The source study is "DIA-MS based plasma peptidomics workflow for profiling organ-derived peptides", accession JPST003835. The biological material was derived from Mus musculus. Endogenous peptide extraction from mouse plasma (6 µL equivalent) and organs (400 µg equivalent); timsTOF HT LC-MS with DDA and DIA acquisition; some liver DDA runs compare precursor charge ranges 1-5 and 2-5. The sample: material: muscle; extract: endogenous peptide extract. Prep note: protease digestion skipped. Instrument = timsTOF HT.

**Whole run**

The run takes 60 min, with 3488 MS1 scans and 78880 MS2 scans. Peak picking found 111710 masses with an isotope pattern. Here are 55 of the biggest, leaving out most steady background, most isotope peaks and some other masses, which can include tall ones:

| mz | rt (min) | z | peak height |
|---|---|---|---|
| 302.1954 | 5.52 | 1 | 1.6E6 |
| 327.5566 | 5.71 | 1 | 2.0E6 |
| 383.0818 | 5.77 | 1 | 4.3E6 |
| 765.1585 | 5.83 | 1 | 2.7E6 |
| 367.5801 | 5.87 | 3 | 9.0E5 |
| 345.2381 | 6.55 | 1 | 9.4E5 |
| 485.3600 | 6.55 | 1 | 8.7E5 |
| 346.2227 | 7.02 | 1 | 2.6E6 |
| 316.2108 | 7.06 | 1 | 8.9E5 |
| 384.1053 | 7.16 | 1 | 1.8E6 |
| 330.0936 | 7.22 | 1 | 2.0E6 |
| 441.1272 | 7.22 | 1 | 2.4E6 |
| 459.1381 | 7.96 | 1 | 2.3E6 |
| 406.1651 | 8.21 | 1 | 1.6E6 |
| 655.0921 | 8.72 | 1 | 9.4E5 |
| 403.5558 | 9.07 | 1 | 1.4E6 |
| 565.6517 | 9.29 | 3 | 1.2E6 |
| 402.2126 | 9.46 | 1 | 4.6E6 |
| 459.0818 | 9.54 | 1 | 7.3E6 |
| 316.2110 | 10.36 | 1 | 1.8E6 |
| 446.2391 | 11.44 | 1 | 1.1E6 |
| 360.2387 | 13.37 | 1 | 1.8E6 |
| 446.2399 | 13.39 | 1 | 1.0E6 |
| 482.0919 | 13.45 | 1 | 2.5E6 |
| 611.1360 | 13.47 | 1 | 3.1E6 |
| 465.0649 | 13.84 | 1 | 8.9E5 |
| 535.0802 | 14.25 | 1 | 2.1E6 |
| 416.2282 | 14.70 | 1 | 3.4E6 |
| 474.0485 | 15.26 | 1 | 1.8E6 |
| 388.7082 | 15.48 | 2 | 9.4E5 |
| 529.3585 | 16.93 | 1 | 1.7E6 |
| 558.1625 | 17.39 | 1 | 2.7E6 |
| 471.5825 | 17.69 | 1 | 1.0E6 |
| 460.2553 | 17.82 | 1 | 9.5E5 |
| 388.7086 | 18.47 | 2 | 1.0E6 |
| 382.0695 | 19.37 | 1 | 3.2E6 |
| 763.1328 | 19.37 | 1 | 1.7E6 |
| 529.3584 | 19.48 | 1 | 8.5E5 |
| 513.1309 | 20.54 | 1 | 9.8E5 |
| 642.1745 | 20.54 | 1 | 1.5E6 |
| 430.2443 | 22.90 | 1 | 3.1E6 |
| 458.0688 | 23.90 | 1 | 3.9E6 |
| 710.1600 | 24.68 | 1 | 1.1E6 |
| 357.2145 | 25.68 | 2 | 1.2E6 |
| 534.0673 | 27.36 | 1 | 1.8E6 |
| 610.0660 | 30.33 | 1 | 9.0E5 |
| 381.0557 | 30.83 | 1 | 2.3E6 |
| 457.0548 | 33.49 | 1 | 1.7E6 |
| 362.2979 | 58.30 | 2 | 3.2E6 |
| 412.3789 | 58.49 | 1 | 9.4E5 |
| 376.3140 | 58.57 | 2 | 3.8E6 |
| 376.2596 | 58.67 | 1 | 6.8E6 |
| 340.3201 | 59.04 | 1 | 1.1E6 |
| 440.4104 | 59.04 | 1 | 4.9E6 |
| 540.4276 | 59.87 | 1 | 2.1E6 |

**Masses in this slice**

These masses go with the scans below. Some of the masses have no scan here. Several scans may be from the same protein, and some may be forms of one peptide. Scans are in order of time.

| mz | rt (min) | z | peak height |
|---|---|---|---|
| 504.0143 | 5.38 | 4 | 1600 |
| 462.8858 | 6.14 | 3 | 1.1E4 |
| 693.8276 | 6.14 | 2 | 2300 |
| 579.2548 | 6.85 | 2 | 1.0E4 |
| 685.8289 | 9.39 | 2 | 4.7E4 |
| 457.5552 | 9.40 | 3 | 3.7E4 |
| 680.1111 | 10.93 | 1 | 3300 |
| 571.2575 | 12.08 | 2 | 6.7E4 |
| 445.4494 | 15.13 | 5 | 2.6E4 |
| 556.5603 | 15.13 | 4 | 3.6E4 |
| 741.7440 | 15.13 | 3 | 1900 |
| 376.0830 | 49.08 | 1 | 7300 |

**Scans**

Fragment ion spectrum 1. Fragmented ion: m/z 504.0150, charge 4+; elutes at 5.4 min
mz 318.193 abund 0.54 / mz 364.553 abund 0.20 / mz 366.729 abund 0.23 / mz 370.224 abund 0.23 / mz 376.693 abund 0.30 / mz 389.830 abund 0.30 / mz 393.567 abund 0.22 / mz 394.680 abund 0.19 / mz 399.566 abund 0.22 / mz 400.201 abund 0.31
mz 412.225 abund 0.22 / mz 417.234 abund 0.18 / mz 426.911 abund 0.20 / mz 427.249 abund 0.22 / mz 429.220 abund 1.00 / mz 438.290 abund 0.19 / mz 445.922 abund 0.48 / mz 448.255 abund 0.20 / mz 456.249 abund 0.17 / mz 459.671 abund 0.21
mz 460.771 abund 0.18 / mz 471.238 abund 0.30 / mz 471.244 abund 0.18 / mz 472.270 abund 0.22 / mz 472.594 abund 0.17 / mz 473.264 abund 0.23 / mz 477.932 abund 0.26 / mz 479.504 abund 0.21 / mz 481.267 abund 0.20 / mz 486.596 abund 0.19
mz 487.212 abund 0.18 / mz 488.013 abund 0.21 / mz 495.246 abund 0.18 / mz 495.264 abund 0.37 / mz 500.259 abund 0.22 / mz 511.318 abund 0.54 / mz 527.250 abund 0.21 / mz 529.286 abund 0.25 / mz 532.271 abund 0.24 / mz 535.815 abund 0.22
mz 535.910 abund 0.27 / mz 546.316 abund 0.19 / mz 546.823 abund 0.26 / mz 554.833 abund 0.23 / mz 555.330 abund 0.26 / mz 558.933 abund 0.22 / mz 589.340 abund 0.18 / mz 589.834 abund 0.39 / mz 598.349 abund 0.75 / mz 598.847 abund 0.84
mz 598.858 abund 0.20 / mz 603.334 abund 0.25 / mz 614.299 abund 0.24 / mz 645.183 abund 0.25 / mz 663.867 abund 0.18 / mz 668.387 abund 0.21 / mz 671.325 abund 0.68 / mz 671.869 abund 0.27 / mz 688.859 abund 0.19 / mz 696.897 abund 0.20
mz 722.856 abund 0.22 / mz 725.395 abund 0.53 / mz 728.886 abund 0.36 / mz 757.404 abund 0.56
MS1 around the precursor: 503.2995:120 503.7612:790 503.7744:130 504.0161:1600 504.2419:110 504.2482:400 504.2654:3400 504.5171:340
Proposed sequence: RGSQAGGGM[Oxidation]SSFKTRVKSR
Match probability: 90%
Source protein: Seminal vesicle secretory protein 5 (Svs5, P30933)
Peak labels:
mz 318.193 abund 0.54 <none> / mz 364.553 abund 0.20 <none> / mz 366.729 abund 0.23 <none> / mz 370.224 abund 0.23 <y9^3+> / mz 376.693 abund 0.30 <none> / mz 389.830 abund 0.30 <none> / mz 393.567 abund 0.22 <none> / mz 394.680 abund 0.19 <none> / mz 399.566 abund 0.22 <none> / mz 400.201 abund 0.31 <none>
mz 412.225 abund 0.22 <none> / mz 417.234 abund 0.18 <none> / mz 426.911 abund 0.20 <none> / mz 427.249 abund 0.22 <none> / mz 429.220 abund 1.00 <b4> / mz 438.290 abund 0.19 <none> / mz 445.922 abund 0.48 <none> / mz 448.255 abund 0.20 <y11^3+> / mz 456.249 abund 0.17 <none> / mz 459.671 abund 0.21 <none>
mz 460.771 abund 0.18 <none> / mz 471.238 abund 0.30 <none> / mz 471.244 abund 0.18 <none> / mz 472.270 abund 0.22 <none> / mz 472.594 abund 0.17 <none> / mz 473.264 abund 0.23 <none> / mz 477.932 abund 0.26 <none> / mz 479.504 abund 0.21 <none> / mz 481.267 abund 0.20 <none> / mz 486.596 abund 0.19 <none>
mz 487.212 abund 0.18 <none> / mz 488.013 abund 0.21 <p-CH4SO^4+> / mz 495.246 abund 0.18 <none> / mz 495.264 abund 0.37 <none> / mz 500.259 abund 0.22 <b5> / mz 511.318 abund 0.54 <y8^2+> / mz 527.250 abund 0.21 <none> / mz 529.286 abund 0.25 <none> / mz 532.271 abund 0.24 <none> / mz 535.815 abund 0.22 <none>
mz 535.910 abund 0.27 <none> / mz 546.316 abund 0.19 <y9-NH3^2+> / mz 546.823 abund 0.26 <none> / mz 554.833 abund 0.23 <y9^2+> / mz 555.330 abund 0.26 <y9^2+ isotope> / mz 558.933 abund 0.22 <none> / mz 589.340 abund 0.18 <y10-H2O^2+> / mz 589.834 abund 0.39 <y10-NH3^2+> / mz 598.349 abund 0.75 <y10^2+> / mz 598.847 abund 0.84 <y10^2+ isotope>
mz 598.858 abund 0.20 <none> / mz 603.334 abund 0.25 <none> / mz 614.299 abund 0.24 <b7> / mz 645.183 abund 0.25 <none> / mz 663.867 abund 0.18 <none> / mz 668.387 abund 0.21 <none> / mz 671.325 abund 0.68 <b8> / mz 671.869 abund 0.27 <y11^2+> / mz 688.859 abund 0.19 <none> / mz 696.897 abund 0.20 <none>
mz 722.856 abund 0.22 <none> / mz 725.395 abund 0.53 <none> / mz 728.886 abund 0.36 <y13^2+> / mz 757.404 abund 0.56 <y14^2+>

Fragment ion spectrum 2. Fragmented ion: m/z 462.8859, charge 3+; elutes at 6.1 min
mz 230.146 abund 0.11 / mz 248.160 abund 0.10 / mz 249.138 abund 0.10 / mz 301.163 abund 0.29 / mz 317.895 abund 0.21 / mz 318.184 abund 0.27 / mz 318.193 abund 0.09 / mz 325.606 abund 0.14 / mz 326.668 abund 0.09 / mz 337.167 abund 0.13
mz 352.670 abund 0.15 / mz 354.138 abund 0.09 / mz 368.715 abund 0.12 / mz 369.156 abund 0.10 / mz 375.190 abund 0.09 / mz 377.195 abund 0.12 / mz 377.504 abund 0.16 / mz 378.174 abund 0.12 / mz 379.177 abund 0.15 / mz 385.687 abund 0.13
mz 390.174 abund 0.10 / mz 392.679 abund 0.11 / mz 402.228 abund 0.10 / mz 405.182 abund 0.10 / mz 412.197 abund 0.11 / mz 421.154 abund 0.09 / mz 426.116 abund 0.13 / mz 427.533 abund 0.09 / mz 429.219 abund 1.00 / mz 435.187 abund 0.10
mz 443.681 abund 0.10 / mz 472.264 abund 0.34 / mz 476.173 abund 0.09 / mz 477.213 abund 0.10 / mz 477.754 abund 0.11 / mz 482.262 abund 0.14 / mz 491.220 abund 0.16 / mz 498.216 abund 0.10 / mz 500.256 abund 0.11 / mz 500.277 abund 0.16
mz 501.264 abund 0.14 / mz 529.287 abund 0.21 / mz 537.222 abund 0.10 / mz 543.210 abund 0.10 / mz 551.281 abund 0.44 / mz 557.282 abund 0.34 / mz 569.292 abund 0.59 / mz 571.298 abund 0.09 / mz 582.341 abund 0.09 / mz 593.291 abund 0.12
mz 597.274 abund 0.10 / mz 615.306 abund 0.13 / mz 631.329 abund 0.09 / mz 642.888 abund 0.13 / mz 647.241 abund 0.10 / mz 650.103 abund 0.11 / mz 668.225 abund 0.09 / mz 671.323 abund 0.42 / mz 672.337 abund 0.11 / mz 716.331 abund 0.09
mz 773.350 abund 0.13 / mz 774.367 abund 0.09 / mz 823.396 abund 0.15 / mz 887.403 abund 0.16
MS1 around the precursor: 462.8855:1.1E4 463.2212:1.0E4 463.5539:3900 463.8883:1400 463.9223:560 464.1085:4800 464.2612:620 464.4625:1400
Compared with scan 1, this peptide measures about 626.40 Da lighter. The peaks in common include that scan's b4, b5 and b8.
Proposed sequence: RGSQAGGGM[Oxidation]SSFKT
Match probability: 99%
Source protein: Seminal vesicle secretory protein 5 (Svs5, P30933)
Peak labels:
mz 230.146 abund 0.11 <y2-H2O> / mz 248.160 abund 0.10 <y2> / mz 249.138 abund 0.10 <none> / mz 301.163 abund 0.29 <b3> / mz 317.895 abund 0.21 <none> / mz 318.184 abund 0.27 <none> / mz 318.193 abund 0.09 <none> / mz 325.606 abund 0.14 <none> / mz 326.668 abund 0.09 <none> / mz 337.167 abund 0.13 <none>
mz 352.670 abund 0.15 <none> / mz 354.138 abund 0.09 <none> / mz 368.715 abund 0.12 <none> / mz 369.156 abund 0.10 <none> / mz 375.190 abund 0.09 <none> / mz 377.195 abund 0.12 <none> / mz 377.504 abund 0.16 <none> / mz 378.174 abund 0.12 <y7-H2O^2+> / mz 379.177 abund 0.15 <none> / mz 385.687 abund 0.13 <none>
mz 390.174 abund 0.10 <none> / mz 392.679 abund 0.11 <none> / mz 402.228 abund 0.10 <none> / mz 405.182 abund 0.10 <none> / mz 412.197 abund 0.11 <b4-NH3> / mz 421.154 abund 0.09 <none> / mz 426.116 abund 0.13 <none> / mz 427.533 abund 0.09 <none> / mz 429.219 abund 1.00 <b4> / mz 435.187 abund 0.10 <y9-H2O^2+>
mz 443.681 abund 0.10 <none> / mz 472.264 abund 0.34 <a5> / mz 476.173 abund 0.09 <none> / mz 477.213 abund 0.10 <none> / mz 477.754 abund 0.11 <none> / mz 482.262 abund 0.14 <y4> / mz 491.220 abund 0.16 <none> / mz 498.216 abund 0.10 <none> / mz 500.256 abund 0.11 <b5> / mz 500.277 abund 0.16 <none>
mz 501.264 abund 0.14 <none> / mz 529.287 abund 0.21 <a6> / mz 537.222 abund 0.10 <none> / mz 543.210 abund 0.10 <none> / mz 551.281 abund 0.44 <y5-H2O> / mz 557.282 abund 0.34 <b6> / mz 569.292 abund 0.59 <y5> / mz 571.298 abund 0.09 <none> / mz 582.341 abund 0.09 <none> / mz 593.291 abund 0.12 <none>
mz 597.274 abund 0.10 <b7-NH3> / mz 615.306 abund 0.13 <none> / mz 631.329 abund 0.09 <none> / mz 642.888 abund 0.13 <none> / mz 647.241 abund 0.10 <none> / mz 650.103 abund 0.11 <none> / mz 668.225 abund 0.09 <none> / mz 671.323 abund 0.42 <b8> / mz 672.337 abund 0.11 <none> / mz 716.331 abund 0.09 <y6>
mz 773.350 abund 0.13 <y7> / mz 774.367 abund 0.09 <none> / mz 823.396 abund 0.15 <y9-CH4SO> / mz 887.403 abund 0.16 <y9>

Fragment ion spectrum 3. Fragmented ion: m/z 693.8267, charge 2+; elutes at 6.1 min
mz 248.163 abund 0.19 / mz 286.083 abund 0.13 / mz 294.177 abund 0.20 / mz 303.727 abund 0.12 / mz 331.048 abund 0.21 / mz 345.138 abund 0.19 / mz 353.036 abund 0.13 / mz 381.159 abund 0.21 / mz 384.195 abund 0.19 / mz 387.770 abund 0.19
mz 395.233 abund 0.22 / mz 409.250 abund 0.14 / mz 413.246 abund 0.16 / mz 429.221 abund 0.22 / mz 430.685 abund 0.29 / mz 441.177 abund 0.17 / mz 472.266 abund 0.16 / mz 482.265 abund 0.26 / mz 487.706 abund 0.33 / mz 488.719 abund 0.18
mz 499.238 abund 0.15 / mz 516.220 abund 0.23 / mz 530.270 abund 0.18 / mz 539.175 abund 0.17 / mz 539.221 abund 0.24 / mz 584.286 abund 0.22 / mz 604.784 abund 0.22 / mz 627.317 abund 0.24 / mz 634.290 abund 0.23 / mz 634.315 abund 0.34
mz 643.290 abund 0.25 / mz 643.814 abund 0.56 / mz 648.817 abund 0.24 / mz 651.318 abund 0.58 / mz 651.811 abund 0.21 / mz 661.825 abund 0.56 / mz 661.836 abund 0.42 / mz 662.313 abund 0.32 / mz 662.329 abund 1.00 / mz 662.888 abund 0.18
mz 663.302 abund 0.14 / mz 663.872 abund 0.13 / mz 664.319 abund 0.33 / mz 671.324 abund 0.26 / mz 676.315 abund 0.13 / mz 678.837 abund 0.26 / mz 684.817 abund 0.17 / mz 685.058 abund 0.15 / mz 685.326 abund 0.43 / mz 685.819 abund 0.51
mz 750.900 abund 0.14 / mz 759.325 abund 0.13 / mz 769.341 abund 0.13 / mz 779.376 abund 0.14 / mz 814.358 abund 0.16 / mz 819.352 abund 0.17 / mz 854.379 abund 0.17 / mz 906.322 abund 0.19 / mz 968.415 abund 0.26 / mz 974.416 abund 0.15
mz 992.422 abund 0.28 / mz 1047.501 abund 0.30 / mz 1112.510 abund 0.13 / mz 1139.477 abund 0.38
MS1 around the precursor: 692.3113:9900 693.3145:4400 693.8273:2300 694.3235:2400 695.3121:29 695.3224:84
Same neutral mass as scan 2, in a different charge state and at about the same time. Shared peaks include that scan's b4, b8, y2 and y4.
Proposed sequence: RGSQAGGGM[Oxidation]SSFKT
Match probability: 90%
Source protein: Seminal vesicle secretory protein 5 (Svs5, P30933)
Peak labels:
mz 248.163 abund 0.19 <y2> / mz 286.083 abund 0.13 <none> / mz 294.177 abund 0.20 <none> / mz 303.727 abund 0.12 <none> / mz 331.048 abund 0.21 <none> / mz 345.138 abund 0.19 <none> / mz 353.036 abund 0.13 <none> / mz 381.159 abund 0.21 <none> / mz 384.195 abund 0.19 <none> / mz 387.770 abund 0.19 <none>
mz 395.233 abund 0.22 <y3> / mz 409.250 abund 0.14 <none> / mz 413.246 abund 0.16 <none> / mz 429.221 abund 0.22 <b4> / mz 430.685 abund 0.29 <none> / mz 441.177 abund 0.17 <none> / mz 472.266 abund 0.16 <none> / mz 482.265 abund 0.26 <y4> / mz 487.706 abund 0.33 <b11-H2O^2+> / mz 488.719 abund 0.18 <none>
mz 499.238 abund 0.15 <none> / mz 516.220 abund 0.23 <none> / mz 530.270 abund 0.18 <none> / mz 539.175 abund 0.17 <none> / mz 539.221 abund 0.24 <none> / mz 584.286 abund 0.22 <none> / mz 604.784 abund 0.22 <none> / mz 627.317 abund 0.24 <none> / mz 634.290 abund 0.23 <b13^2+> / mz 634.315 abund 0.34 <none>
mz 643.290 abund 0.25 <none> / mz 643.814 abund 0.56 <none> / mz 648.817 abund 0.24 <none> / mz 651.318 abund 0.58 <none> / mz 651.811 abund 0.21 <none> / mz 661.825 abund 0.56 <p-CH4SO^2+> / mz 661.836 abund 0.42 <none> / mz 662.313 abund 0.32 <none> / mz 662.329 abund 1.00 <none> / mz 662.888 abund 0.18 <none>
mz 663.302 abund 0.14 <none> / mz 663.872 abund 0.13 <none> / mz 664.319 abund 0.33 <none> / mz 671.324 abund 0.26 <b8> / mz 676.315 abund 0.13 <none> / mz 678.837 abund 0.26 <none> / mz 684.817 abund 0.17 <p-H2O^2+> / mz 685.058 abund 0.15 <none> / mz 685.326 abund 0.43 <none> / mz 685.819 abund 0.51 <none>
mz 750.900 abund 0.14 <none> / mz 759.325 abund 0.13 <none> / mz 769.341 abund 0.13 <none> / mz 779.376 abund 0.14 <none> / mz 814.358 abund 0.16 <none> / mz 819.352 abund 0.17 <none> / mz 854.379 abund 0.17 <none> / mz 906.322 abund 0.19 <none> / mz 968.415 abund 0.26 <none> / mz 974.416 abund 0.15 <b11-H2O>
mz 992.422 abund 0.28 <b11> / mz 1047.501 abund 0.30 <none> / mz 1112.510 abund 0.13 <none> / mz 1139.477 abund 0.38 <b12>

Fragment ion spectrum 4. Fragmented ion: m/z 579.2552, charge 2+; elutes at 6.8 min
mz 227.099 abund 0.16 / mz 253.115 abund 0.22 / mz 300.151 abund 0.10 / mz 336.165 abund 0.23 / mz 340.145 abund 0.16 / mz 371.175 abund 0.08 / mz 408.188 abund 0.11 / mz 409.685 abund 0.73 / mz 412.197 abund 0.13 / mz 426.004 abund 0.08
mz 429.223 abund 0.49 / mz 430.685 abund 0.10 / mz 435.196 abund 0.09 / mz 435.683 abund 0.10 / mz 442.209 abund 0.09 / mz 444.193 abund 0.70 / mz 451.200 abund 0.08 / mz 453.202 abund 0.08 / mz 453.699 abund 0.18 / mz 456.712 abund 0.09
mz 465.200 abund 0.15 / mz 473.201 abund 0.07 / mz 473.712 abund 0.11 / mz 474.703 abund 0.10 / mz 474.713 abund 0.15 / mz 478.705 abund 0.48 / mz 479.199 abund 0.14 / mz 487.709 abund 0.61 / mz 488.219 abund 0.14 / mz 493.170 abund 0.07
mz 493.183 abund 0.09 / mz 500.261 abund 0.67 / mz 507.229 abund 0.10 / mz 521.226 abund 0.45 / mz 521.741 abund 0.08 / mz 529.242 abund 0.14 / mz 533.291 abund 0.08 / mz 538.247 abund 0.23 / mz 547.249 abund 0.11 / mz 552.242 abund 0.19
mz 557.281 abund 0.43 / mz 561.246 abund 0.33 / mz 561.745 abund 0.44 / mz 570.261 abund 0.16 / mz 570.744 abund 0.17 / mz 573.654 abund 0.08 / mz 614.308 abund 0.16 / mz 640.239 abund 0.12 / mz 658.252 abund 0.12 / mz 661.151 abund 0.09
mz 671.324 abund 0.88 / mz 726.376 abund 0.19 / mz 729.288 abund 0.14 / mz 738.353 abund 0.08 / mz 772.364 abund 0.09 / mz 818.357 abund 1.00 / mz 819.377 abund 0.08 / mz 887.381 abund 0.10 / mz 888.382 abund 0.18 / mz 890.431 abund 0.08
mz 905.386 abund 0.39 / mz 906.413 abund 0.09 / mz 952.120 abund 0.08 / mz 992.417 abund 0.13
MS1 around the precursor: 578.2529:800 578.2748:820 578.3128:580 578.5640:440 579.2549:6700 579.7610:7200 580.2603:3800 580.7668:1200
Relative to scan 2, the neutral mass is about 229.14 Da lighter. Shared peaks include scan 2's b4, b5, b6 and b8. Moved by the same mass: scan 2's y4 to 253.115 (y2 here), y5 to 340.145 (y3 here), y9 to 658.252 (y7 here).
Proposed sequence: RGSQAGGGM[Oxidation]SSF
Match probability: 99%
Source protein: Seminal vesicle secretory protein 5 (Svs5, P30933)
Peak labels:
mz 227.099 abund 0.16 <none> / mz 253.115 abund 0.22 <y2> / mz 300.151 abund 0.10 <none> / mz 336.165 abund 0.23 <b8^2+> / mz 340.145 abund 0.16 <y3> / mz 371.175 abund 0.08 <none> / mz 408.188 abund 0.11 <none> / mz 409.685 abund 0.73 <b9^2+> / mz 412.197 abund 0.13 <b4-NH3> / mz 426.004 abund 0.08 <none>
mz 429.223 abund 0.49 <b4> / mz 430.685 abund 0.10 <none> / mz 435.196 abund 0.09 <none> / mz 435.683 abund 0.10 <none> / mz 442.209 abund 0.09 <none> / mz 444.193 abund 0.70 <b10-H2O^2+> / mz 451.200 abund 0.08 <none> / mz 453.202 abund 0.08 <b10^2+> / mz 453.699 abund 0.18 <none> / mz 456.712 abund 0.09 <none>
mz 465.200 abund 0.15 <none> / mz 473.201 abund 0.07 <none> / mz 473.712 abund 0.11 <none> / mz 474.703 abund 0.10 <none> / mz 474.713 abund 0.15 <none> / mz 478.705 abund 0.48 <none> / mz 479.199 abund 0.14 <none> / mz 487.709 abund 0.61 <b11-H2O^2+> / mz 488.219 abund 0.14 <none> / mz 493.170 abund 0.07 <none>
mz 493.183 abund 0.09 <none> / mz 500.261 abund 0.67 <b5> / mz 507.229 abund 0.10 <none> / mz 521.226 abund 0.45 <none> / mz 521.741 abund 0.08 <none> / mz 529.242 abund 0.14 <none> / mz 533.291 abund 0.08 <none> / mz 538.247 abund 0.23 <none> / mz 547.249 abund 0.11 <none> / mz 552.242 abund 0.19 <none>
mz 557.281 abund 0.43 <b6> / mz 561.246 abund 0.33 <none> / mz 561.745 abund 0.44 <none> / mz 570.261 abund 0.16 <none> / mz 570.744 abund 0.17 <p-NH3^2+> / mz 573.654 abund 0.08 <none> / mz 614.308 abund 0.16 <b7> / mz 640.239 abund 0.12 <y7-H2O> / mz 658.252 abund 0.12 <y7> / mz 661.151 abund 0.09 <none>
mz 671.324 abund 0.88 <b8> / mz 726.376 abund 0.19 <none> / mz 729.288 abund 0.14 <y8> / mz 738.353 abund 0.08 <none> / mz 772.364 abund 0.09 <none> / mz 818.357 abund 1.00 <b9> / mz 819.377 abund 0.08 <none> / mz 887.381 abund 0.10 <b10-H2O> / mz 888.382 abund 0.18 <none> / mz 890.431 abund 0.08 <none>
mz 905.386 abund 0.39 <b10> / mz 906.413 abund 0.09 <none> / mz 952.120 abund 0.08 <none> / mz 992.417 abund 0.13 <b11>

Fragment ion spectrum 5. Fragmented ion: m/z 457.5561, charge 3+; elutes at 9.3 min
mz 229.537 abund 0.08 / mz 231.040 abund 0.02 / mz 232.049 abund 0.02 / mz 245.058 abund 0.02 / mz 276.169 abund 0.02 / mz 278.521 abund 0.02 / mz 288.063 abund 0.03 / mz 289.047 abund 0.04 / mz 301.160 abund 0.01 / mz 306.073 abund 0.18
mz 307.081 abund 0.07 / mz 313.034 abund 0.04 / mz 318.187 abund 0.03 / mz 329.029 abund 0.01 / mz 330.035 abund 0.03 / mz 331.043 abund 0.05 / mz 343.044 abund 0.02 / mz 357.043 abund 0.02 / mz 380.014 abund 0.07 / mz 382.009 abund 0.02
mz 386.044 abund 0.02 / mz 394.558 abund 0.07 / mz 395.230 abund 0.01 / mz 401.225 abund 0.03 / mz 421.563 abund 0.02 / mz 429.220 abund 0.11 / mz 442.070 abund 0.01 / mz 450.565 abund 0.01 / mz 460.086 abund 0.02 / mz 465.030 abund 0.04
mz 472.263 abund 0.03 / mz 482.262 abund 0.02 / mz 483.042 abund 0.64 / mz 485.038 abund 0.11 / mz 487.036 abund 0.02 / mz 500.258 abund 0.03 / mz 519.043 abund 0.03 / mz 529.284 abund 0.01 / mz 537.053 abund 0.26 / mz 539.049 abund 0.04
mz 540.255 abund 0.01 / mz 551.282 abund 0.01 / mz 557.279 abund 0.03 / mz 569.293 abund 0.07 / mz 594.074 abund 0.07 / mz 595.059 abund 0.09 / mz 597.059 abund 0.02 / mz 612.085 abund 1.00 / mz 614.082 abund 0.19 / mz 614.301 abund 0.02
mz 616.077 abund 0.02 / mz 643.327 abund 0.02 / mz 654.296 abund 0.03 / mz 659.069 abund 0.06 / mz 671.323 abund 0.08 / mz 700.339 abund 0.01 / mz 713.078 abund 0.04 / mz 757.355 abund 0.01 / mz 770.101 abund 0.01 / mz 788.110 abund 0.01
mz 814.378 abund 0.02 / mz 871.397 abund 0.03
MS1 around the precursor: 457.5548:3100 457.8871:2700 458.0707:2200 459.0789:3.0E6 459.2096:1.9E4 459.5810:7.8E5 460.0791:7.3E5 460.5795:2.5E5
Compared with scan 2, this peptide measures about 15.99 Da lighter. The peaks in common include scan 2's b3, b4, b5, b6, b8, y4 and y5. Moved by the same mass: scan 2's y6 to 700.339, y7 to 757.355, y9 to 871.397.
Proposed sequence: RGSQAGGGMSSFKT
Match probability: 90%
Source protein: Seminal vesicle secretory protein 5 (Svs5, P30933)
Peak labels:
mz 229.537 abund 0.08 <none> / mz 231.040 abund 0.02 <none> / mz 232.049 abund 0.02 <none> / mz 245.058 abund 0.02 <none> / mz 276.169 abund 0.02 <none> / mz 278.521 abund 0.02 <none> / mz 288.063 abund 0.03 <none> / mz 289.047 abund 0.04 <none> / mz 301.160 abund 0.01 <b3> / mz 306.073 abund 0.18 <none>
mz 307.081 abund 0.07 <none> / mz 313.034 abund 0.04 <none> / mz 318.187 abund 0.03 <none> / mz 329.029 abund 0.01 <none> / mz 330.035 abund 0.03 <none> / mz 331.043 abund 0.05 <none> / mz 343.044 abund 0.02 <none> / mz 357.043 abund 0.02 <none> / mz 380.014 abund 0.07 <none> / mz 382.009 abund 0.02 <none>
mz 386.044 abund 0.02 <none> / mz 394.558 abund 0.07 <none> / mz 395.230 abund 0.01 <y3> / mz 401.225 abund 0.03 <a4> / mz 421.563 abund 0.02 <none> / mz 429.220 abund 0.11 <b4> / mz 442.070 abund 0.01 <none> / mz 450.565 abund 0.01 <none> / mz 460.086 abund 0.02 <none> / mz 465.030 abund 0.04 <none>
mz 472.263 abund 0.03 <a5> / mz 482.262 abund 0.02 <y4> / mz 483.042 abund 0.64 <none> / mz 485.038 abund 0.11 <none> / mz 487.036 abund 0.02 <none> / mz 500.258 abund 0.03 <b5> / mz 519.043 abund 0.03 <none> / mz 529.284 abund 0.01 <a6> / mz 537.053 abund 0.26 <none> / mz 539.049 abund 0.04 <none>
mz 540.255 abund 0.01 <b6-NH3> / mz 551.282 abund 0.01 <y5-H2O> / mz 557.279 abund 0.03 <b6> / mz 569.293 abund 0.07 <y5> / mz 594.074 abund 0.07 <none> / mz 595.059 abund 0.09 <none> / mz 597.059 abund 0.02 <none> / mz 612.085 abund 1.00 <none> / mz 614.082 abund 0.19 <none> / mz 614.301 abund 0.02 <b7>
mz 616.077 abund 0.02 <none> / mz 643.327 abund 0.02 <a8> / mz 654.296 abund 0.03 <b8-NH3> / mz 659.069 abund 0.06 <none> / mz 671.323 abund 0.08 <b8> / mz 700.339 abund 0.01 <y6> / mz 713.078 abund 0.04 <none> / mz 757.355 abund 0.01 <y7> / mz 770.101 abund 0.01 <none> / mz 788.110 abund 0.01 <none>
mz 814.378 abund 0.02 <y8> / mz 871.397 abund 0.03 <y9>

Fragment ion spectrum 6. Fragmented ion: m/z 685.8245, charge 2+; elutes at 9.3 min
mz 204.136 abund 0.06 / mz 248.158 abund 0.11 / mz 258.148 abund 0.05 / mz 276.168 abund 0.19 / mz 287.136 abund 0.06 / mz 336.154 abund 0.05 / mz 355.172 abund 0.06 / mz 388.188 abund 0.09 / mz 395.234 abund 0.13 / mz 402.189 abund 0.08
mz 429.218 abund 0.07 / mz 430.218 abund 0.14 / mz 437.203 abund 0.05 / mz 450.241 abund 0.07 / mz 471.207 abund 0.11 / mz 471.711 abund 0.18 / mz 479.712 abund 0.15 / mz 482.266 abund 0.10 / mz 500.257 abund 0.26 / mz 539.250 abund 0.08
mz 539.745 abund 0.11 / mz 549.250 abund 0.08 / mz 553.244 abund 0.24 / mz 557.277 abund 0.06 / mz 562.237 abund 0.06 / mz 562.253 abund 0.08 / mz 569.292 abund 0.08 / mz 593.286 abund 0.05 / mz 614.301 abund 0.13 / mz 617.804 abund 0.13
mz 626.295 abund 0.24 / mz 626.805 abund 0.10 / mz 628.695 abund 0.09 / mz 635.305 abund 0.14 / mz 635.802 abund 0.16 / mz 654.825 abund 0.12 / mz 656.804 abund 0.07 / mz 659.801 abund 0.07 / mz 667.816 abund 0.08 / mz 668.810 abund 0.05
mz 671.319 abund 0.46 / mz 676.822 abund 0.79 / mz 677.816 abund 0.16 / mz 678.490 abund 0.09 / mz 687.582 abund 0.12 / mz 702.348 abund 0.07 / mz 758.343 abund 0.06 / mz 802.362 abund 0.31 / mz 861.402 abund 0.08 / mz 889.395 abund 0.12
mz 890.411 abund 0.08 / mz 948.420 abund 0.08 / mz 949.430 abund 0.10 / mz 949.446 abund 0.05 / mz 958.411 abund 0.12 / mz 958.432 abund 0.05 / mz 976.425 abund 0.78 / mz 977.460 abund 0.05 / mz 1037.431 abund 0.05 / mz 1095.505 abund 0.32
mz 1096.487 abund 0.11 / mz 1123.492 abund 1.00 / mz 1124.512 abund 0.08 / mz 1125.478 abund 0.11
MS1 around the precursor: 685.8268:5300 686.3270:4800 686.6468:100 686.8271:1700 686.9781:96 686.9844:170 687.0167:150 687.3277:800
The same neutral mass as scan 5, in a different charge state and at about the same time. The peaks in common include scan 5's b4, b5, b6, b7, b8, y3, y4 and y5.
Proposed sequence: RGSQAGGGMSSFKT
Match probability: 99%
Source protein: Seminal vesicle secretory protein 5 (Svs5, P30933)
Peak labels:
mz 204.136 abund 0.06 <none> / mz 248.158 abund 0.11 <y2> / mz 258.148 abund 0.05 <none> / mz 276.168 abund 0.19 <internal FK> / mz 287.136 abund 0.06 <internal SQA> / mz 336.154 abund 0.05 <none> / mz 355.172 abund 0.06 <none> / mz 388.188 abund 0.09 <none> / mz 395.234 abund 0.13 <y3> / mz 402.189 abund 0.08 <none>
mz 429.218 abund 0.07 <b4> / mz 430.218 abund 0.14 <none> / mz 437.203 abund 0.05 <none> / mz 450.241 abund 0.07 <none> / mz 471.207 abund 0.11 <none> / mz 471.711 abund 0.18 <none> / mz 479.712 abund 0.15 <b11-H2O^2+> / mz 482.266 abund 0.10 <y4> / mz 500.257 abund 0.26 <b5> / mz 539.250 abund 0.08 <none>
mz 539.745 abund 0.11 <none> / mz 549.250 abund 0.08 <none> / mz 553.244 abund 0.24 <b12-H2O^2+> / mz 557.277 abund 0.06 <b6> / mz 562.237 abund 0.06 <none> / mz 562.253 abund 0.08 <b12^2+> / mz 569.292 abund 0.08 <y5> / mz 593.286 abund 0.05 <none> / mz 614.301 abund 0.13 <b7> / mz 617.804 abund 0.13 <none>
mz 626.295 abund 0.24 <b13^2+> / mz 626.805 abund 0.10 <none> / mz 628.695 abund 0.09 <none> / mz 635.305 abund 0.14 <none> / mz 635.802 abund 0.16 <none> / mz 654.825 abund 0.12 <none> / mz 656.804 abund 0.07 <none> / mz 659.801 abund 0.07 <none> / mz 667.816 abund 0.08 <none> / mz 668.810 abund 0.05 <none>
mz 671.319 abund 0.46 <b8> / mz 676.822 abund 0.79 <p-H2O^2+> / mz 677.816 abund 0.16 <none> / mz 678.490 abund 0.09 <none> / mz 687.582 abund 0.12 <none> / mz 702.348 abund 0.07 <none> / mz 758.343 abund 0.06 <none> / mz 802.362 abund 0.31 <b9> / mz 861.402 abund 0.08 <a10> / mz 889.395 abund 0.12 <b10>
mz 890.411 abund 0.08 <none> / mz 948.420 abund 0.08 <none> / mz 949.430 abund 0.10 <none> / mz 949.446 abund 0.05 <none> / mz 958.411 abund 0.12 <b11-H2O> / mz 958.432 abund 0.05 <none> / mz 976.425 abund 0.78 <b11> / mz 977.460 abund 0.05 <none> / mz 1037.431 abund 0.05 <none> / mz 1095.505 abund 0.32 <a12>
mz 1096.487 abund 0.11 <none> / mz 1123.492 abund 1.00 <b12> / mz 1124.512 abund 0.08 <none> / mz 1125.478 abund 0.11 <none>

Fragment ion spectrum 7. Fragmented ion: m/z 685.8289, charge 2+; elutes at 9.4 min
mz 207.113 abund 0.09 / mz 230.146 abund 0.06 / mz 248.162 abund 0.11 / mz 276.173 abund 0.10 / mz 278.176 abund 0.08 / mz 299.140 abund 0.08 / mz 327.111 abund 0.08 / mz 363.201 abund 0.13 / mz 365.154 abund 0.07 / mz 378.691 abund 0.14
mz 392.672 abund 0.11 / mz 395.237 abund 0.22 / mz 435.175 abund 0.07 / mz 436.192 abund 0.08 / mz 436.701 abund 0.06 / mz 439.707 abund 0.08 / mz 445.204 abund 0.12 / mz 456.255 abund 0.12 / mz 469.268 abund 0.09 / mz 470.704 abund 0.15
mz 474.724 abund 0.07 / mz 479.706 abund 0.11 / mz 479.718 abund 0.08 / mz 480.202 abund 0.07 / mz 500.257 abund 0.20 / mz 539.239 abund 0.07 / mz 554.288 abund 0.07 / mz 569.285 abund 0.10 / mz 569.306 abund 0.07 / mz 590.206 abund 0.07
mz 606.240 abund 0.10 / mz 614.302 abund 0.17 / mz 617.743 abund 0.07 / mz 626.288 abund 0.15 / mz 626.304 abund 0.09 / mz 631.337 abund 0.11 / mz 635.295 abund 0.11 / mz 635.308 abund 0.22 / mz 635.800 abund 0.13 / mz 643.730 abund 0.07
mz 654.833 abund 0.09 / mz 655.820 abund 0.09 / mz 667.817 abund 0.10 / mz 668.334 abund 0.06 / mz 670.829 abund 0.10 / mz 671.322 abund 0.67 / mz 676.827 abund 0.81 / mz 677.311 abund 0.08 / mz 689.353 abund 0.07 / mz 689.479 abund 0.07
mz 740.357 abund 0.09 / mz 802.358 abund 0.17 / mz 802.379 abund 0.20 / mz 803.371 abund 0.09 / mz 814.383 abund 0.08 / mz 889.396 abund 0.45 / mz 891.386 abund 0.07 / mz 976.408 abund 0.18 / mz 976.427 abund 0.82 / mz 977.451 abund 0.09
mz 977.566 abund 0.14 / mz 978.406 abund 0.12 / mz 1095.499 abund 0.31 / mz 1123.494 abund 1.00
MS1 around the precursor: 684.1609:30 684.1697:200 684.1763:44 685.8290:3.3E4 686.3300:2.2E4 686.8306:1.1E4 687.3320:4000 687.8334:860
The same neutral mass as scan 5, at another charge and at about the same time. The peaks in common include scan 5's b5, b7, b8, y3, y5 and y8.
Proposed sequence: RGSQAGGGMSSFKT
Match probability: 99%
Source protein: Seminal vesicle secretory protein 5 (Svs5, P30933)
Peak labels:
mz 207.113 abund 0.09 <none> / mz 230.146 abund 0.06 <y2-H2O> / mz 248.162 abund 0.11 <y2> / mz 276.173 abund 0.10 <internal FK> / mz 278.176 abund 0.08 <none> / mz 299.140 abund 0.08 <b7-NH3^2+> / mz 327.111 abund 0.08 <none> / mz 363.201 abund 0.13 <internal SFK> / mz 365.154 abund 0.07 <none> / mz 378.691 abund 0.14 <none>
mz 392.672 abund 0.11 <none> / mz 395.237 abund 0.22 <y3> / mz 435.175 abund 0.07 <none> / mz 436.192 abund 0.08 <b10-H2O^2+> / mz 436.701 abund 0.06 <none> / mz 439.707 abund 0.08 <none> / mz 445.204 abund 0.12 <b10^2+> / mz 456.255 abund 0.12 <none> / mz 469.268 abund 0.09 <none> / mz 470.704 abund 0.15 <none>
mz 474.724 abund 0.07 <none> / mz 479.706 abund 0.11 <b11-H2O^2+> / mz 479.718 abund 0.08 <none> / mz 480.202 abund 0.07 <b11-NH3^2+> / mz 500.257 abund 0.20 <b5> / mz 539.239 abund 0.07 <none> / mz 554.288 abund 0.07 <none> / mz 569.285 abund 0.10 <y5> / mz 569.306 abund 0.07 <none> / mz 590.206 abund 0.07 <none>
mz 606.240 abund 0.10 <none> / mz 614.302 abund 0.17 <b7> / mz 617.743 abund 0.07 <none> / mz 626.288 abund 0.15 <none> / mz 626.304 abund 0.09 <b13^2+> / mz 631.337 abund 0.11 <none> / mz 635.295 abund 0.11 <none> / mz 635.308 abund 0.22 <none> / mz 635.800 abund 0.13 <none> / mz 643.730 abund 0.07 <none>
mz 654.833 abund 0.09 <none> / mz 655.820 abund 0.09 <none> / mz 667.817 abund 0.10 <none> / mz 668.334 abund 0.06 <none> / mz 670.829 abund 0.10 <none> / mz 671.322 abund 0.67 <b8> / mz 676.827 abund 0.81 <p-H2O^2+> / mz 677.311 abund 0.08 <p-NH3^2+> / mz 689.353 abund 0.07 <none> / mz 689.479 abund 0.07 <none>
mz 740.357 abund 0.09 <none> / mz 802.358 abund 0.17 <b9> / mz 802.379 abund 0.20 <none> / mz 803.371 abund 0.09 <none> / mz 814.383 abund 0.08 <y8> / mz 889.396 abund 0.45 <b10> / mz 891.386 abund 0.07 <none> / mz 976.408 abund 0.18 <none> / mz 976.427 abund 0.82 <b11> / mz 977.451 abund 0.09 <none>
mz 977.566 abund 0.14 <none> / mz 978.406 abund 0.12 <none> / mz 1095.499 abund 0.31 <a12> / mz 1123.494 abund 1.00 <b12>

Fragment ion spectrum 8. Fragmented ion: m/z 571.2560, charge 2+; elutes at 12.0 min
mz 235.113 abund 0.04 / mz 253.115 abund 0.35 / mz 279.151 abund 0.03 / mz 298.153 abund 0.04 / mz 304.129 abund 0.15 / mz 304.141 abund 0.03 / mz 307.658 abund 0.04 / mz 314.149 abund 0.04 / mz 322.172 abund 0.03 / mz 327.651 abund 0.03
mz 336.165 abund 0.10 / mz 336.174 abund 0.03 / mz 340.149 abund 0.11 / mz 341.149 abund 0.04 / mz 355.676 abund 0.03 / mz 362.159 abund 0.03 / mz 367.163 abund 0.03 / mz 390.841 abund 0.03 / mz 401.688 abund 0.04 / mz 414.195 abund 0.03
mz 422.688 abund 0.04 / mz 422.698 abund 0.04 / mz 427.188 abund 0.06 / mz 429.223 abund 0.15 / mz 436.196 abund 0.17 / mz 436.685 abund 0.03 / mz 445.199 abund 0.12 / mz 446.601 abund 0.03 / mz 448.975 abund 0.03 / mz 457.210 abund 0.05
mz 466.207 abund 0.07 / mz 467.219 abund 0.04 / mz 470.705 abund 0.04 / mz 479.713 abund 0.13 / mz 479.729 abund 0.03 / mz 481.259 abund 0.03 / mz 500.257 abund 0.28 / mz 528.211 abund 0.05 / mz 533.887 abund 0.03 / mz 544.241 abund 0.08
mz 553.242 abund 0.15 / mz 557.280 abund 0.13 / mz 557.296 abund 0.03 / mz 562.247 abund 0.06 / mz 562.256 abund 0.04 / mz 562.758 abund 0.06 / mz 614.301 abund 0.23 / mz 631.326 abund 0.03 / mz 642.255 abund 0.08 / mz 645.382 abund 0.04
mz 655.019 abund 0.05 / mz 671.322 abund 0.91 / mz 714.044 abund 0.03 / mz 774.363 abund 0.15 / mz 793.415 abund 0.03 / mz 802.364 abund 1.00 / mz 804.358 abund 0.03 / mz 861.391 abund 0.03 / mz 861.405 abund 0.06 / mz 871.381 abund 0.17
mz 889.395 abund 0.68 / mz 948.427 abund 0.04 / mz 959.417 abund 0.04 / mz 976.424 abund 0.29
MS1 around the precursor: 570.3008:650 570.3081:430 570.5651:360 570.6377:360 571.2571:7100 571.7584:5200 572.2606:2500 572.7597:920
Compared with scan 4, this peptide measures about 16.00 Da lighter. The peaks in common include that scan's b4, b5, b6, b7, b8, b8^2+, y2 and y3. Moved by the same mass, divided by the ion's charge: scan 4's b9 to 802.364, b9^2+ to 401.688, b10 to 889.395, b10^2+ to 445.199, b11 to 976.424.
Proposed sequence: RGSQAGGGMSSF
Match probability: 99%
Source protein: Seminal vesicle secretory protein 5 (Svs5, P30933)
Peak labels:
mz 235.113 abund 0.04 <none> / mz 253.115 abund 0.35 <y2> / mz 279.151 abund 0.03 <none> / mz 298.153 abund 0.04 <none> / mz 304.129 abund 0.15 <none> / mz 304.141 abund 0.03 <none> / mz 307.658 abund 0.04 <b7^2+> / mz 314.149 abund 0.04 <none> / mz 322.172 abund 0.03 <none> / mz 327.651 abund 0.03 <b8-NH3^2+>
mz 336.165 abund 0.10 <b8^2+> / mz 336.174 abund 0.03 <none> / mz 340.149 abund 0.11 <y3> / mz 341.149 abund 0.04 <none> / mz 355.676 abund 0.03 <none> / mz 362.159 abund 0.03 <none> / mz 367.163 abund 0.03 <none> / mz 390.841 abund 0.03 <none> / mz 401.688 abund 0.04 <b9^2+> / mz 414.195 abund 0.03 <none>
mz 422.688 abund 0.04 <none> / mz 422.698 abund 0.04 <none> / mz 427.188 abund 0.06 <none> / mz 429.223 abund 0.15 <b4> / mz 436.196 abund 0.17 <b10-H2O^2+> / mz 436.685 abund 0.03 <b10-NH3^2+> / mz 445.199 abund 0.12 <b10^2+> / mz 446.601 abund 0.03 <none> / mz 448.975 abund 0.03 <none> / mz 457.210 abund 0.05 <none>
mz 466.207 abund 0.07 <none> / mz 467.219 abund 0.04 <none> / mz 470.705 abund 0.04 <none> / mz 479.713 abund 0.13 <b11-H2O^2+> / mz 479.729 abund 0.03 <none> / mz 481.259 abund 0.03 <none> / mz 500.257 abund 0.28 <b5> / mz 528.211 abund 0.05 <y5> / mz 533.887 abund 0.03 <none> / mz 544.241 abund 0.08 <none>
mz 553.242 abund 0.15 <none> / mz 557.280 abund 0.13 <b6> / mz 557.296 abund 0.03 <none> / mz 562.247 abund 0.06 <p-H2O^2+> / mz 562.256 abund 0.04 <none> / mz 562.758 abund 0.06 <none> / mz 614.301 abund 0.23 <b7> / mz 631.326 abund 0.03 <none> / mz 642.255 abund 0.08 <y7> / mz 645.382 abund 0.04 <none>
mz 655.019 abund 0.05 <none> / mz 671.322 abund 0.91 <b8> / mz 714.044 abund 0.03 <none> / mz 774.363 abund 0.15 <a9> / mz 793.415 abund 0.03 <none> / mz 802.364 abund 1.00 <b9> / mz 804.358 abund 0.03 <none> / mz 861.391 abund 0.03 <none> / mz 861.405 abund 0.06 <a10> / mz 871.381 abund 0.17 <b10-H2O>
mz 889.395 abund 0.68 <b10> / mz 948.427 abund 0.04 <a11> / mz 959.417 abund 0.04 <none> / mz 976.424 abund 0.29 <b11>

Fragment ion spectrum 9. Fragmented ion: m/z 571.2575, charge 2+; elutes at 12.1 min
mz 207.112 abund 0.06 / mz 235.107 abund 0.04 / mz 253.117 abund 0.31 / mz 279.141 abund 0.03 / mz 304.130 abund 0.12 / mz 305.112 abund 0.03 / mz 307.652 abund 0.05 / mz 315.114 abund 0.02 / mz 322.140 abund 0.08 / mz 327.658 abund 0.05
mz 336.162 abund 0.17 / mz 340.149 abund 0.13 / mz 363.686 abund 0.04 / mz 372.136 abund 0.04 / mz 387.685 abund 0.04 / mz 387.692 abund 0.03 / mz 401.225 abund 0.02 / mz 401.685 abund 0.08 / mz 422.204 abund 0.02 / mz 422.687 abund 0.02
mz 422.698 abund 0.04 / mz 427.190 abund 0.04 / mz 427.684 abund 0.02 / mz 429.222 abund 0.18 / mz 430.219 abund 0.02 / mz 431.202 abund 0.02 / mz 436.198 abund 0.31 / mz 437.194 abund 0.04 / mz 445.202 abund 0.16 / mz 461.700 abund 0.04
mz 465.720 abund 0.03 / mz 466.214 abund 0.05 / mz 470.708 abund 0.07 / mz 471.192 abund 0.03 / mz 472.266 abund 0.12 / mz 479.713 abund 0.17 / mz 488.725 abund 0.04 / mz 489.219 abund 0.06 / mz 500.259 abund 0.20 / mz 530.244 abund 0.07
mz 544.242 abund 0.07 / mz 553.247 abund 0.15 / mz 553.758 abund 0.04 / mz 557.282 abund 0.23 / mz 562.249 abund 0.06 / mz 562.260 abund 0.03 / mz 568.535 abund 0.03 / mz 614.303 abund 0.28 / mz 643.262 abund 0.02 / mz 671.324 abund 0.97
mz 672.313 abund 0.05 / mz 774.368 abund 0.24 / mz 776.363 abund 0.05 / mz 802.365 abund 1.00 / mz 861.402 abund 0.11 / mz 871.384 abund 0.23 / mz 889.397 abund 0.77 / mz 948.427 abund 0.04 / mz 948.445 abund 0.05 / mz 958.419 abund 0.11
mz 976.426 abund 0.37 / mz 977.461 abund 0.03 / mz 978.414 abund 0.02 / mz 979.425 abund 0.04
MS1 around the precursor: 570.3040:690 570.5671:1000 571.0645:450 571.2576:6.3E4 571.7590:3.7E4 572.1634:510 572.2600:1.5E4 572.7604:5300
Same precursor as scan 8 and at about the same time. Recurring here: scan 8's b8^2+, b9, b9^2+, b10, b10^2+, b11, y2 and y3.
Proposed sequence: RGSQAGGGMSSF
Match probability: 99%
Source protein: Seminal vesicle secretory protein 5 (Svs5, P30933)
Peak labels:
mz 207.112 abund 0.06 <none> / mz 235.107 abund 0.04 <y2-H2O> / mz 253.117 abund 0.31 <y2> / mz 279.141 abund 0.03 <b6^2+> / mz 304.130 abund 0.12 <none> / mz 305.112 abund 0.03 <none> / mz 307.652 abund 0.05 <b7^2+> / mz 315.114 abund 0.02 <none> / mz 322.140 abund 0.08 <y3-H2O> / mz 327.658 abund 0.05 <b8-NH3^2+>
mz 336.162 abund 0.17 <b8^2+> / mz 340.149 abund 0.13 <y3> / mz 363.686 abund 0.04 <none> / mz 372.136 abund 0.04 <none> / mz 387.685 abund 0.04 <none> / mz 387.692 abund 0.03 <none> / mz 401.225 abund 0.02 <a4> / mz 401.685 abund 0.08 <b9^2+> / mz 422.204 abund 0.02 <none> / mz 422.687 abund 0.02 <none>
mz 422.698 abund 0.04 <none> / mz 427.190 abund 0.04 <none> / mz 427.684 abund 0.02 <none> / mz 429.222 abund 0.18 <b4> / mz 430.219 abund 0.02 <none> / mz 431.202 abund 0.02 <none> / mz 436.198 abund 0.31 <b10-H2O^2+> / mz 437.194 abund 0.04 <none> / mz 445.202 abund 0.16 <b10^2+> / mz 461.700 abund 0.04 <none>
mz 465.720 abund 0.03 <none> / mz 466.214 abund 0.05 <none> / mz 470.708 abund 0.07 <none> / mz 471.192 abund 0.03 <y4> / mz 472.266 abund 0.12 <a5> / mz 479.713 abund 0.17 <b11-H2O^2+> / mz 488.725 abund 0.04 <b11^2+> / mz 489.219 abund 0.06 <none> / mz 500.259 abund 0.20 <b5> / mz 530.244 abund 0.07 <none>
mz 544.242 abund 0.07 <none> / mz 553.247 abund 0.15 <none> / mz 553.758 abund 0.04 <none> / mz 557.282 abund 0.23 <b6> / mz 562.249 abund 0.06 <p-H2O^2+> / mz 562.260 abund 0.03 <none> / mz 568.535 abund 0.03 <none> / mz 614.303 abund 0.28 <b7> / mz 643.262 abund 0.02 <none> / mz 671.324 abund 0.97 <b8>
mz 672.313 abund 0.05 <none> / mz 774.368 abund 0.24 <a9> / mz 776.363 abund 0.05 <none> / mz 802.365 abund 1.00 <b9> / mz 861.402 abund 0.11 <a10> / mz 871.384 abund 0.23 <b10-H2O> / mz 889.397 abund 0.77 <b10> / mz 948.427 abund 0.04 <none> / mz 948.445 abund 0.05 <none> / mz 958.419 abund 0.11 <b11-H2O>
mz 976.426 abund 0.37 <b11> / mz 977.461 abund 0.03 <none> / mz 978.414 abund 0.02 <none> / mz 979.425 abund 0.04 <none>

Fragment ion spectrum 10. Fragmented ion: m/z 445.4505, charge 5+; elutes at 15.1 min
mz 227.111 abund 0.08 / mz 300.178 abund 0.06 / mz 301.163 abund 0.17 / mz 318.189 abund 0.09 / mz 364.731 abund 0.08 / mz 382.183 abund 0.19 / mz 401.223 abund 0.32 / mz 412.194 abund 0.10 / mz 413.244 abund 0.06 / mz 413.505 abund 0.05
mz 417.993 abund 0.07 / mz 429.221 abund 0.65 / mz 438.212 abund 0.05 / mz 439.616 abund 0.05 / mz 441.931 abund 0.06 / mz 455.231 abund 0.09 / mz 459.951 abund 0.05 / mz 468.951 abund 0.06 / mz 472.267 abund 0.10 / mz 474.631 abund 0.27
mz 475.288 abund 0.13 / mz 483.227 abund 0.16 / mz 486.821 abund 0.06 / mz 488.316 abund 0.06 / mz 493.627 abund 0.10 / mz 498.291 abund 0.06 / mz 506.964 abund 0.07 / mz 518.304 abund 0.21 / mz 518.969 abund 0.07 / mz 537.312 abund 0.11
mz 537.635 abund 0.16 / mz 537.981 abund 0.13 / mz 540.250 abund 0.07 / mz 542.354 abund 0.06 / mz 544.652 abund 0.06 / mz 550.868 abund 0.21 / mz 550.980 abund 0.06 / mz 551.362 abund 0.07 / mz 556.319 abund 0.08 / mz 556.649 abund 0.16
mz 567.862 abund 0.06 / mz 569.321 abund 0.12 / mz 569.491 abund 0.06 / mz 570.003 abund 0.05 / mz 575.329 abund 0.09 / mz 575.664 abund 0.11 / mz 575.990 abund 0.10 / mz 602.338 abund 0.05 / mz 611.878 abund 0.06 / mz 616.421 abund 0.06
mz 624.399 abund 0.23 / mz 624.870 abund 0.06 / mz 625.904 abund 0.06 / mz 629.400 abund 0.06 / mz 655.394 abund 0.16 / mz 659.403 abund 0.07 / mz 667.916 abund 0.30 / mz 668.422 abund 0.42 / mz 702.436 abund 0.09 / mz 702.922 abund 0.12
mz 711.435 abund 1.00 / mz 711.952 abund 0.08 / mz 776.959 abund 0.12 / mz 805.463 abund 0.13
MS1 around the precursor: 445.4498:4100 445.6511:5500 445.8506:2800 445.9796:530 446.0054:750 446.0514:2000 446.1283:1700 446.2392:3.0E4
Against scan 1, this peptide measures about 210.19 Da heavier. The peaks in common include scan 1's b4. Shifted by that mass, divided by the ion's charge: that scan's y11^2+ to 776.959 (y13^2+ here), y11^3+ to 518.304 (y13^3+ here).
Proposed sequence: RGSQAGGGMSSFKTRVKSRIL
Match probability: 99%
Source protein: Seminal vesicle secretory protein 5 (Svs5, P30933)
Peak labels:
mz 227.111 abund 0.08 <none> / mz 300.178 abund 0.06 <none> / mz 301.163 abund 0.17 <b3> / mz 318.189 abund 0.09 <none> / mz 364.731 abund 0.08 <none> / mz 382.183 abund 0.19 <none> / mz 401.223 abund 0.32 <a4> / mz 412.194 abund 0.10 <b4-NH3> / mz 413.244 abund 0.06 <none> / mz 413.505 abund 0.05 <none>
mz 417.993 abund 0.07 <none> / mz 429.221 abund 0.65 <b4> / mz 438.212 abund 0.05 <none> / mz 439.616 abund 0.05 <none> / mz 441.931 abund 0.06 <none> / mz 455.231 abund 0.09 <none> / mz 459.951 abund 0.05 <none> / mz 468.951 abund 0.06 <none> / mz 472.267 abund 0.10 <none> / mz 474.631 abund 0.27 <y12^3+>
mz 475.288 abund 0.13 <none> / mz 483.227 abund 0.16 <b5-NH3> / mz 486.821 abund 0.06 <y8^2+> / mz 488.316 abund 0.06 <y4> / mz 493.627 abund 0.10 <none> / mz 498.291 abund 0.06 <none> / mz 506.964 abund 0.07 <none> / mz 518.304 abund 0.21 <y13^3+> / mz 518.969 abund 0.07 <none> / mz 537.312 abund 0.11 <y14^3+>
mz 537.635 abund 0.16 <none> / mz 537.981 abund 0.13 <none> / mz 540.250 abund 0.07 <b6-NH3> / mz 542.354 abund 0.06 <y9-NH3^2+> / mz 544.652 abund 0.06 <none> / mz 550.868 abund 0.21 <y9^2+> / mz 550.980 abund 0.06 <none> / mz 551.362 abund 0.07 <none> / mz 556.319 abund 0.08 <y15^3+> / mz 556.649 abund 0.16 <y15^3+ isotope>
mz 567.862 abund 0.06 <none> / mz 569.321 abund 0.12 <none> / mz 569.491 abund 0.06 <none> / mz 570.003 abund 0.05 <none> / mz 575.329 abund 0.09 <y16^3+> / mz 575.664 abund 0.11 <y16^3+ isotope> / mz 575.990 abund 0.10 <none> / mz 602.338 abund 0.05 <none> / mz 611.878 abund 0.06 <none> / mz 616.421 abund 0.06 <y5>
mz 624.399 abund 0.23 <y10^2+> / mz 624.870 abund 0.06 <none> / mz 625.904 abund 0.06 <none> / mz 629.400 abund 0.06 <none> / mz 655.394 abund 0.16 <none> / mz 659.403 abund 0.07 <y11-NH3^2+> / mz 667.916 abund 0.30 <y11^2+> / mz 668.422 abund 0.42 <y11^2+ isotope> / mz 702.436 abund 0.09 <y12-H2O^2+> / mz 702.922 abund 0.12 <y12-NH3^2+>
mz 711.435 abund 1.00 <y12^2+> / mz 711.952 abund 0.08 <none> / mz 776.959 abund 0.12 <y13^2+> / mz 805.463 abund 0.13 <y14^2+>

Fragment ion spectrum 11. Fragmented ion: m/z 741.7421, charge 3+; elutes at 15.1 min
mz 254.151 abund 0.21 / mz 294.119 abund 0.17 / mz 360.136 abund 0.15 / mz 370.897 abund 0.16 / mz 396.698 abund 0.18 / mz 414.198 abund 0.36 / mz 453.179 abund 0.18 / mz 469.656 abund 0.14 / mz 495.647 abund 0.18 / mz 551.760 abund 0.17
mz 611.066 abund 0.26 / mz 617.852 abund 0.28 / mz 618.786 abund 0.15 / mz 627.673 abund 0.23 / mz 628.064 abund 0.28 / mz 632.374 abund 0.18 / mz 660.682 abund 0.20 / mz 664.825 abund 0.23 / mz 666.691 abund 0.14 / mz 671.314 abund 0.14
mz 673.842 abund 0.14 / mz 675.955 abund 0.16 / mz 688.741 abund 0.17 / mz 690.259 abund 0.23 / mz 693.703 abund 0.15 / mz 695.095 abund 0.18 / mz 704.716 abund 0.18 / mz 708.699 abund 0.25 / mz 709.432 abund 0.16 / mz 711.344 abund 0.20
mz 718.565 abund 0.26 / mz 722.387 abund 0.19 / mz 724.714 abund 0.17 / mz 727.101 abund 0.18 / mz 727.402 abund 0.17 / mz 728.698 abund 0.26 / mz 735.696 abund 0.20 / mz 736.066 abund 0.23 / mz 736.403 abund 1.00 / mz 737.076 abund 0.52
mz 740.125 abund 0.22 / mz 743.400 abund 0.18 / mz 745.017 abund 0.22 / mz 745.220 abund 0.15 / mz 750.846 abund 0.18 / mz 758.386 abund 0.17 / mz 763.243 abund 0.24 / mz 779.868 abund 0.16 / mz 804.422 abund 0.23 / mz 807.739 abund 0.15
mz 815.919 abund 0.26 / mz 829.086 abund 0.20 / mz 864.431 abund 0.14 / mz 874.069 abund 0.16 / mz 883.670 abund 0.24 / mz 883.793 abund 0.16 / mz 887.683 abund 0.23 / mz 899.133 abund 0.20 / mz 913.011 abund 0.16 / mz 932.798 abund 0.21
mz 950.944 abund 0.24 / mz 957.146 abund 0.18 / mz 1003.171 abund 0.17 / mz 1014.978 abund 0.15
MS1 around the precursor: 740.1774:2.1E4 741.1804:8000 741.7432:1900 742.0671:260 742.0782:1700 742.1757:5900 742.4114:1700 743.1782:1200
Proposed sequence: RGSQAGGGMSSFKTRVKSRIL
Match probability: 60%
Source protein: Seminal vesicle secretory protein 5 (Svs5, P30933), if the peptide is right
Peak labels:
mz 254.151 abund 0.21 <none> / mz 294.119 abund 0.17 <none> / mz 360.136 abund 0.15 <none> / mz 370.897 abund 0.16 <none> / mz 396.698 abund 0.18 <none> / mz 414.198 abund 0.36 <none> / mz 453.179 abund 0.18 <none> / mz 469.656 abund 0.14 <none> / mz 495.647 abund 0.18 <none> / mz 551.760 abund 0.17 <none>
mz 611.066 abund 0.26 <none> / mz 617.852 abund 0.28 <none> / mz 618.786 abund 0.15 <none> / mz 627.673 abund 0.23 <none> / mz 628.064 abund 0.28 <none> / mz 632.374 abund 0.18 <none> / mz 660.682 abund 0.20 <none> / mz 664.825 abund 0.23 <none> / mz 666.691 abund 0.14 <none> / mz 671.314 abund 0.14 <b8>
mz 673.842 abund 0.14 <none> / mz 675.955 abund 0.16 <none> / mz 688.741 abund 0.17 <none> / mz 690.259 abund 0.23 <none> / mz 693.703 abund 0.15 <none> / mz 695.095 abund 0.18 <none> / mz 704.716 abund 0.18 <none> / mz 708.699 abund 0.25 <none> / mz 709.432 abund 0.16 <none> / mz 711.344 abund 0.20 <none>
mz 718.565 abund 0.26 <none> / mz 722.387 abund 0.19 <none> / mz 724.714 abund 0.17 <none> / mz 727.101 abund 0.18 <none> / mz 727.402 abund 0.17 <none> / mz 728.698 abund 0.26 <none> / mz 735.696 abund 0.20 <none> / mz 736.066 abund 0.23 <p-NH3^3+> / mz 736.403 abund 1.00 <none> / mz 737.076 abund 0.52 <none>
mz 740.125 abund 0.22 <none> / mz 743.400 abund 0.18 <none> / mz 745.017 abund 0.22 <none> / mz 745.220 abund 0.15 <none> / mz 750.846 abund 0.18 <none> / mz 758.386 abund 0.17 <none> / mz 763.243 abund 0.24 <none> / mz 779.868 abund 0.16 <none> / mz 804.422 abund 0.23 <b16^2+> / mz 807.739 abund 0.15 <none>
mz 815.919 abund 0.26 <none> / mz 829.086 abund 0.20 <none> / mz 864.431 abund 0.14 <none> / mz 874.069 abund 0.16 <none> / mz 883.670 abund 0.24 <none> / mz 883.793 abund 0.16 <none> / mz 887.683 abund 0.23 <none> / mz 899.133 abund 0.20 <none> / mz 913.011 abund 0.16 <none> / mz 932.798 abund 0.21 <none>
mz 950.944 abund 0.24 <none> / mz 957.146 abund 0.18 <none> / mz 1003.171 abund 0.17 <none> / mz 1014.978 abund 0.15 <none>

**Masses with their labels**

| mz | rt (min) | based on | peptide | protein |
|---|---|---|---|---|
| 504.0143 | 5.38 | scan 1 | RGSQAGGGM[Oxidation]SSFKTRVKSR | Svs5 |
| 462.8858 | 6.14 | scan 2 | RGSQAGGGM[Oxidation]SSFKT | Svs5 |
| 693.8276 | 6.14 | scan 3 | RGSQAGGGM[Oxidation]SSFKT | Svs5 |
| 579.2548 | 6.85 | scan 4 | RGSQAGGGM[Oxidation]SSF | Svs5 |
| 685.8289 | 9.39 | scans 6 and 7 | RGSQAGGGMSSFKT | Svs5 |
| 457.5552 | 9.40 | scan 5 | RGSQAGGGMSSFKT | Svs5 |
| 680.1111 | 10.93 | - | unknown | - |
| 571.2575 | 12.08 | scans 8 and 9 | RGSQAGGGMSSF | Svs5 |
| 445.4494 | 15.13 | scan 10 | RGSQAGGGMSSFKTRVKSRIL | Svs5 |
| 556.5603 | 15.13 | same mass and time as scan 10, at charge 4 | RGSQAGGGMSSFKTRVKSRIL | Svs5 |
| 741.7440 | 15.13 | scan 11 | RGSQAGGGMSSFKTRVKSRIL (uncertain) | Svs5, if the peptide is right |
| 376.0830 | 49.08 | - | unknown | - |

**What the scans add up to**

- Scans 1, 2, 3, 4, 5, 6, 7, 8, 9 and 10: 4 peptides of Seminal vesicle secretory protein 5 (Svs5, P30933). These scans cover residues 101-121 of its 122 residues. Scan 11 may belong here too.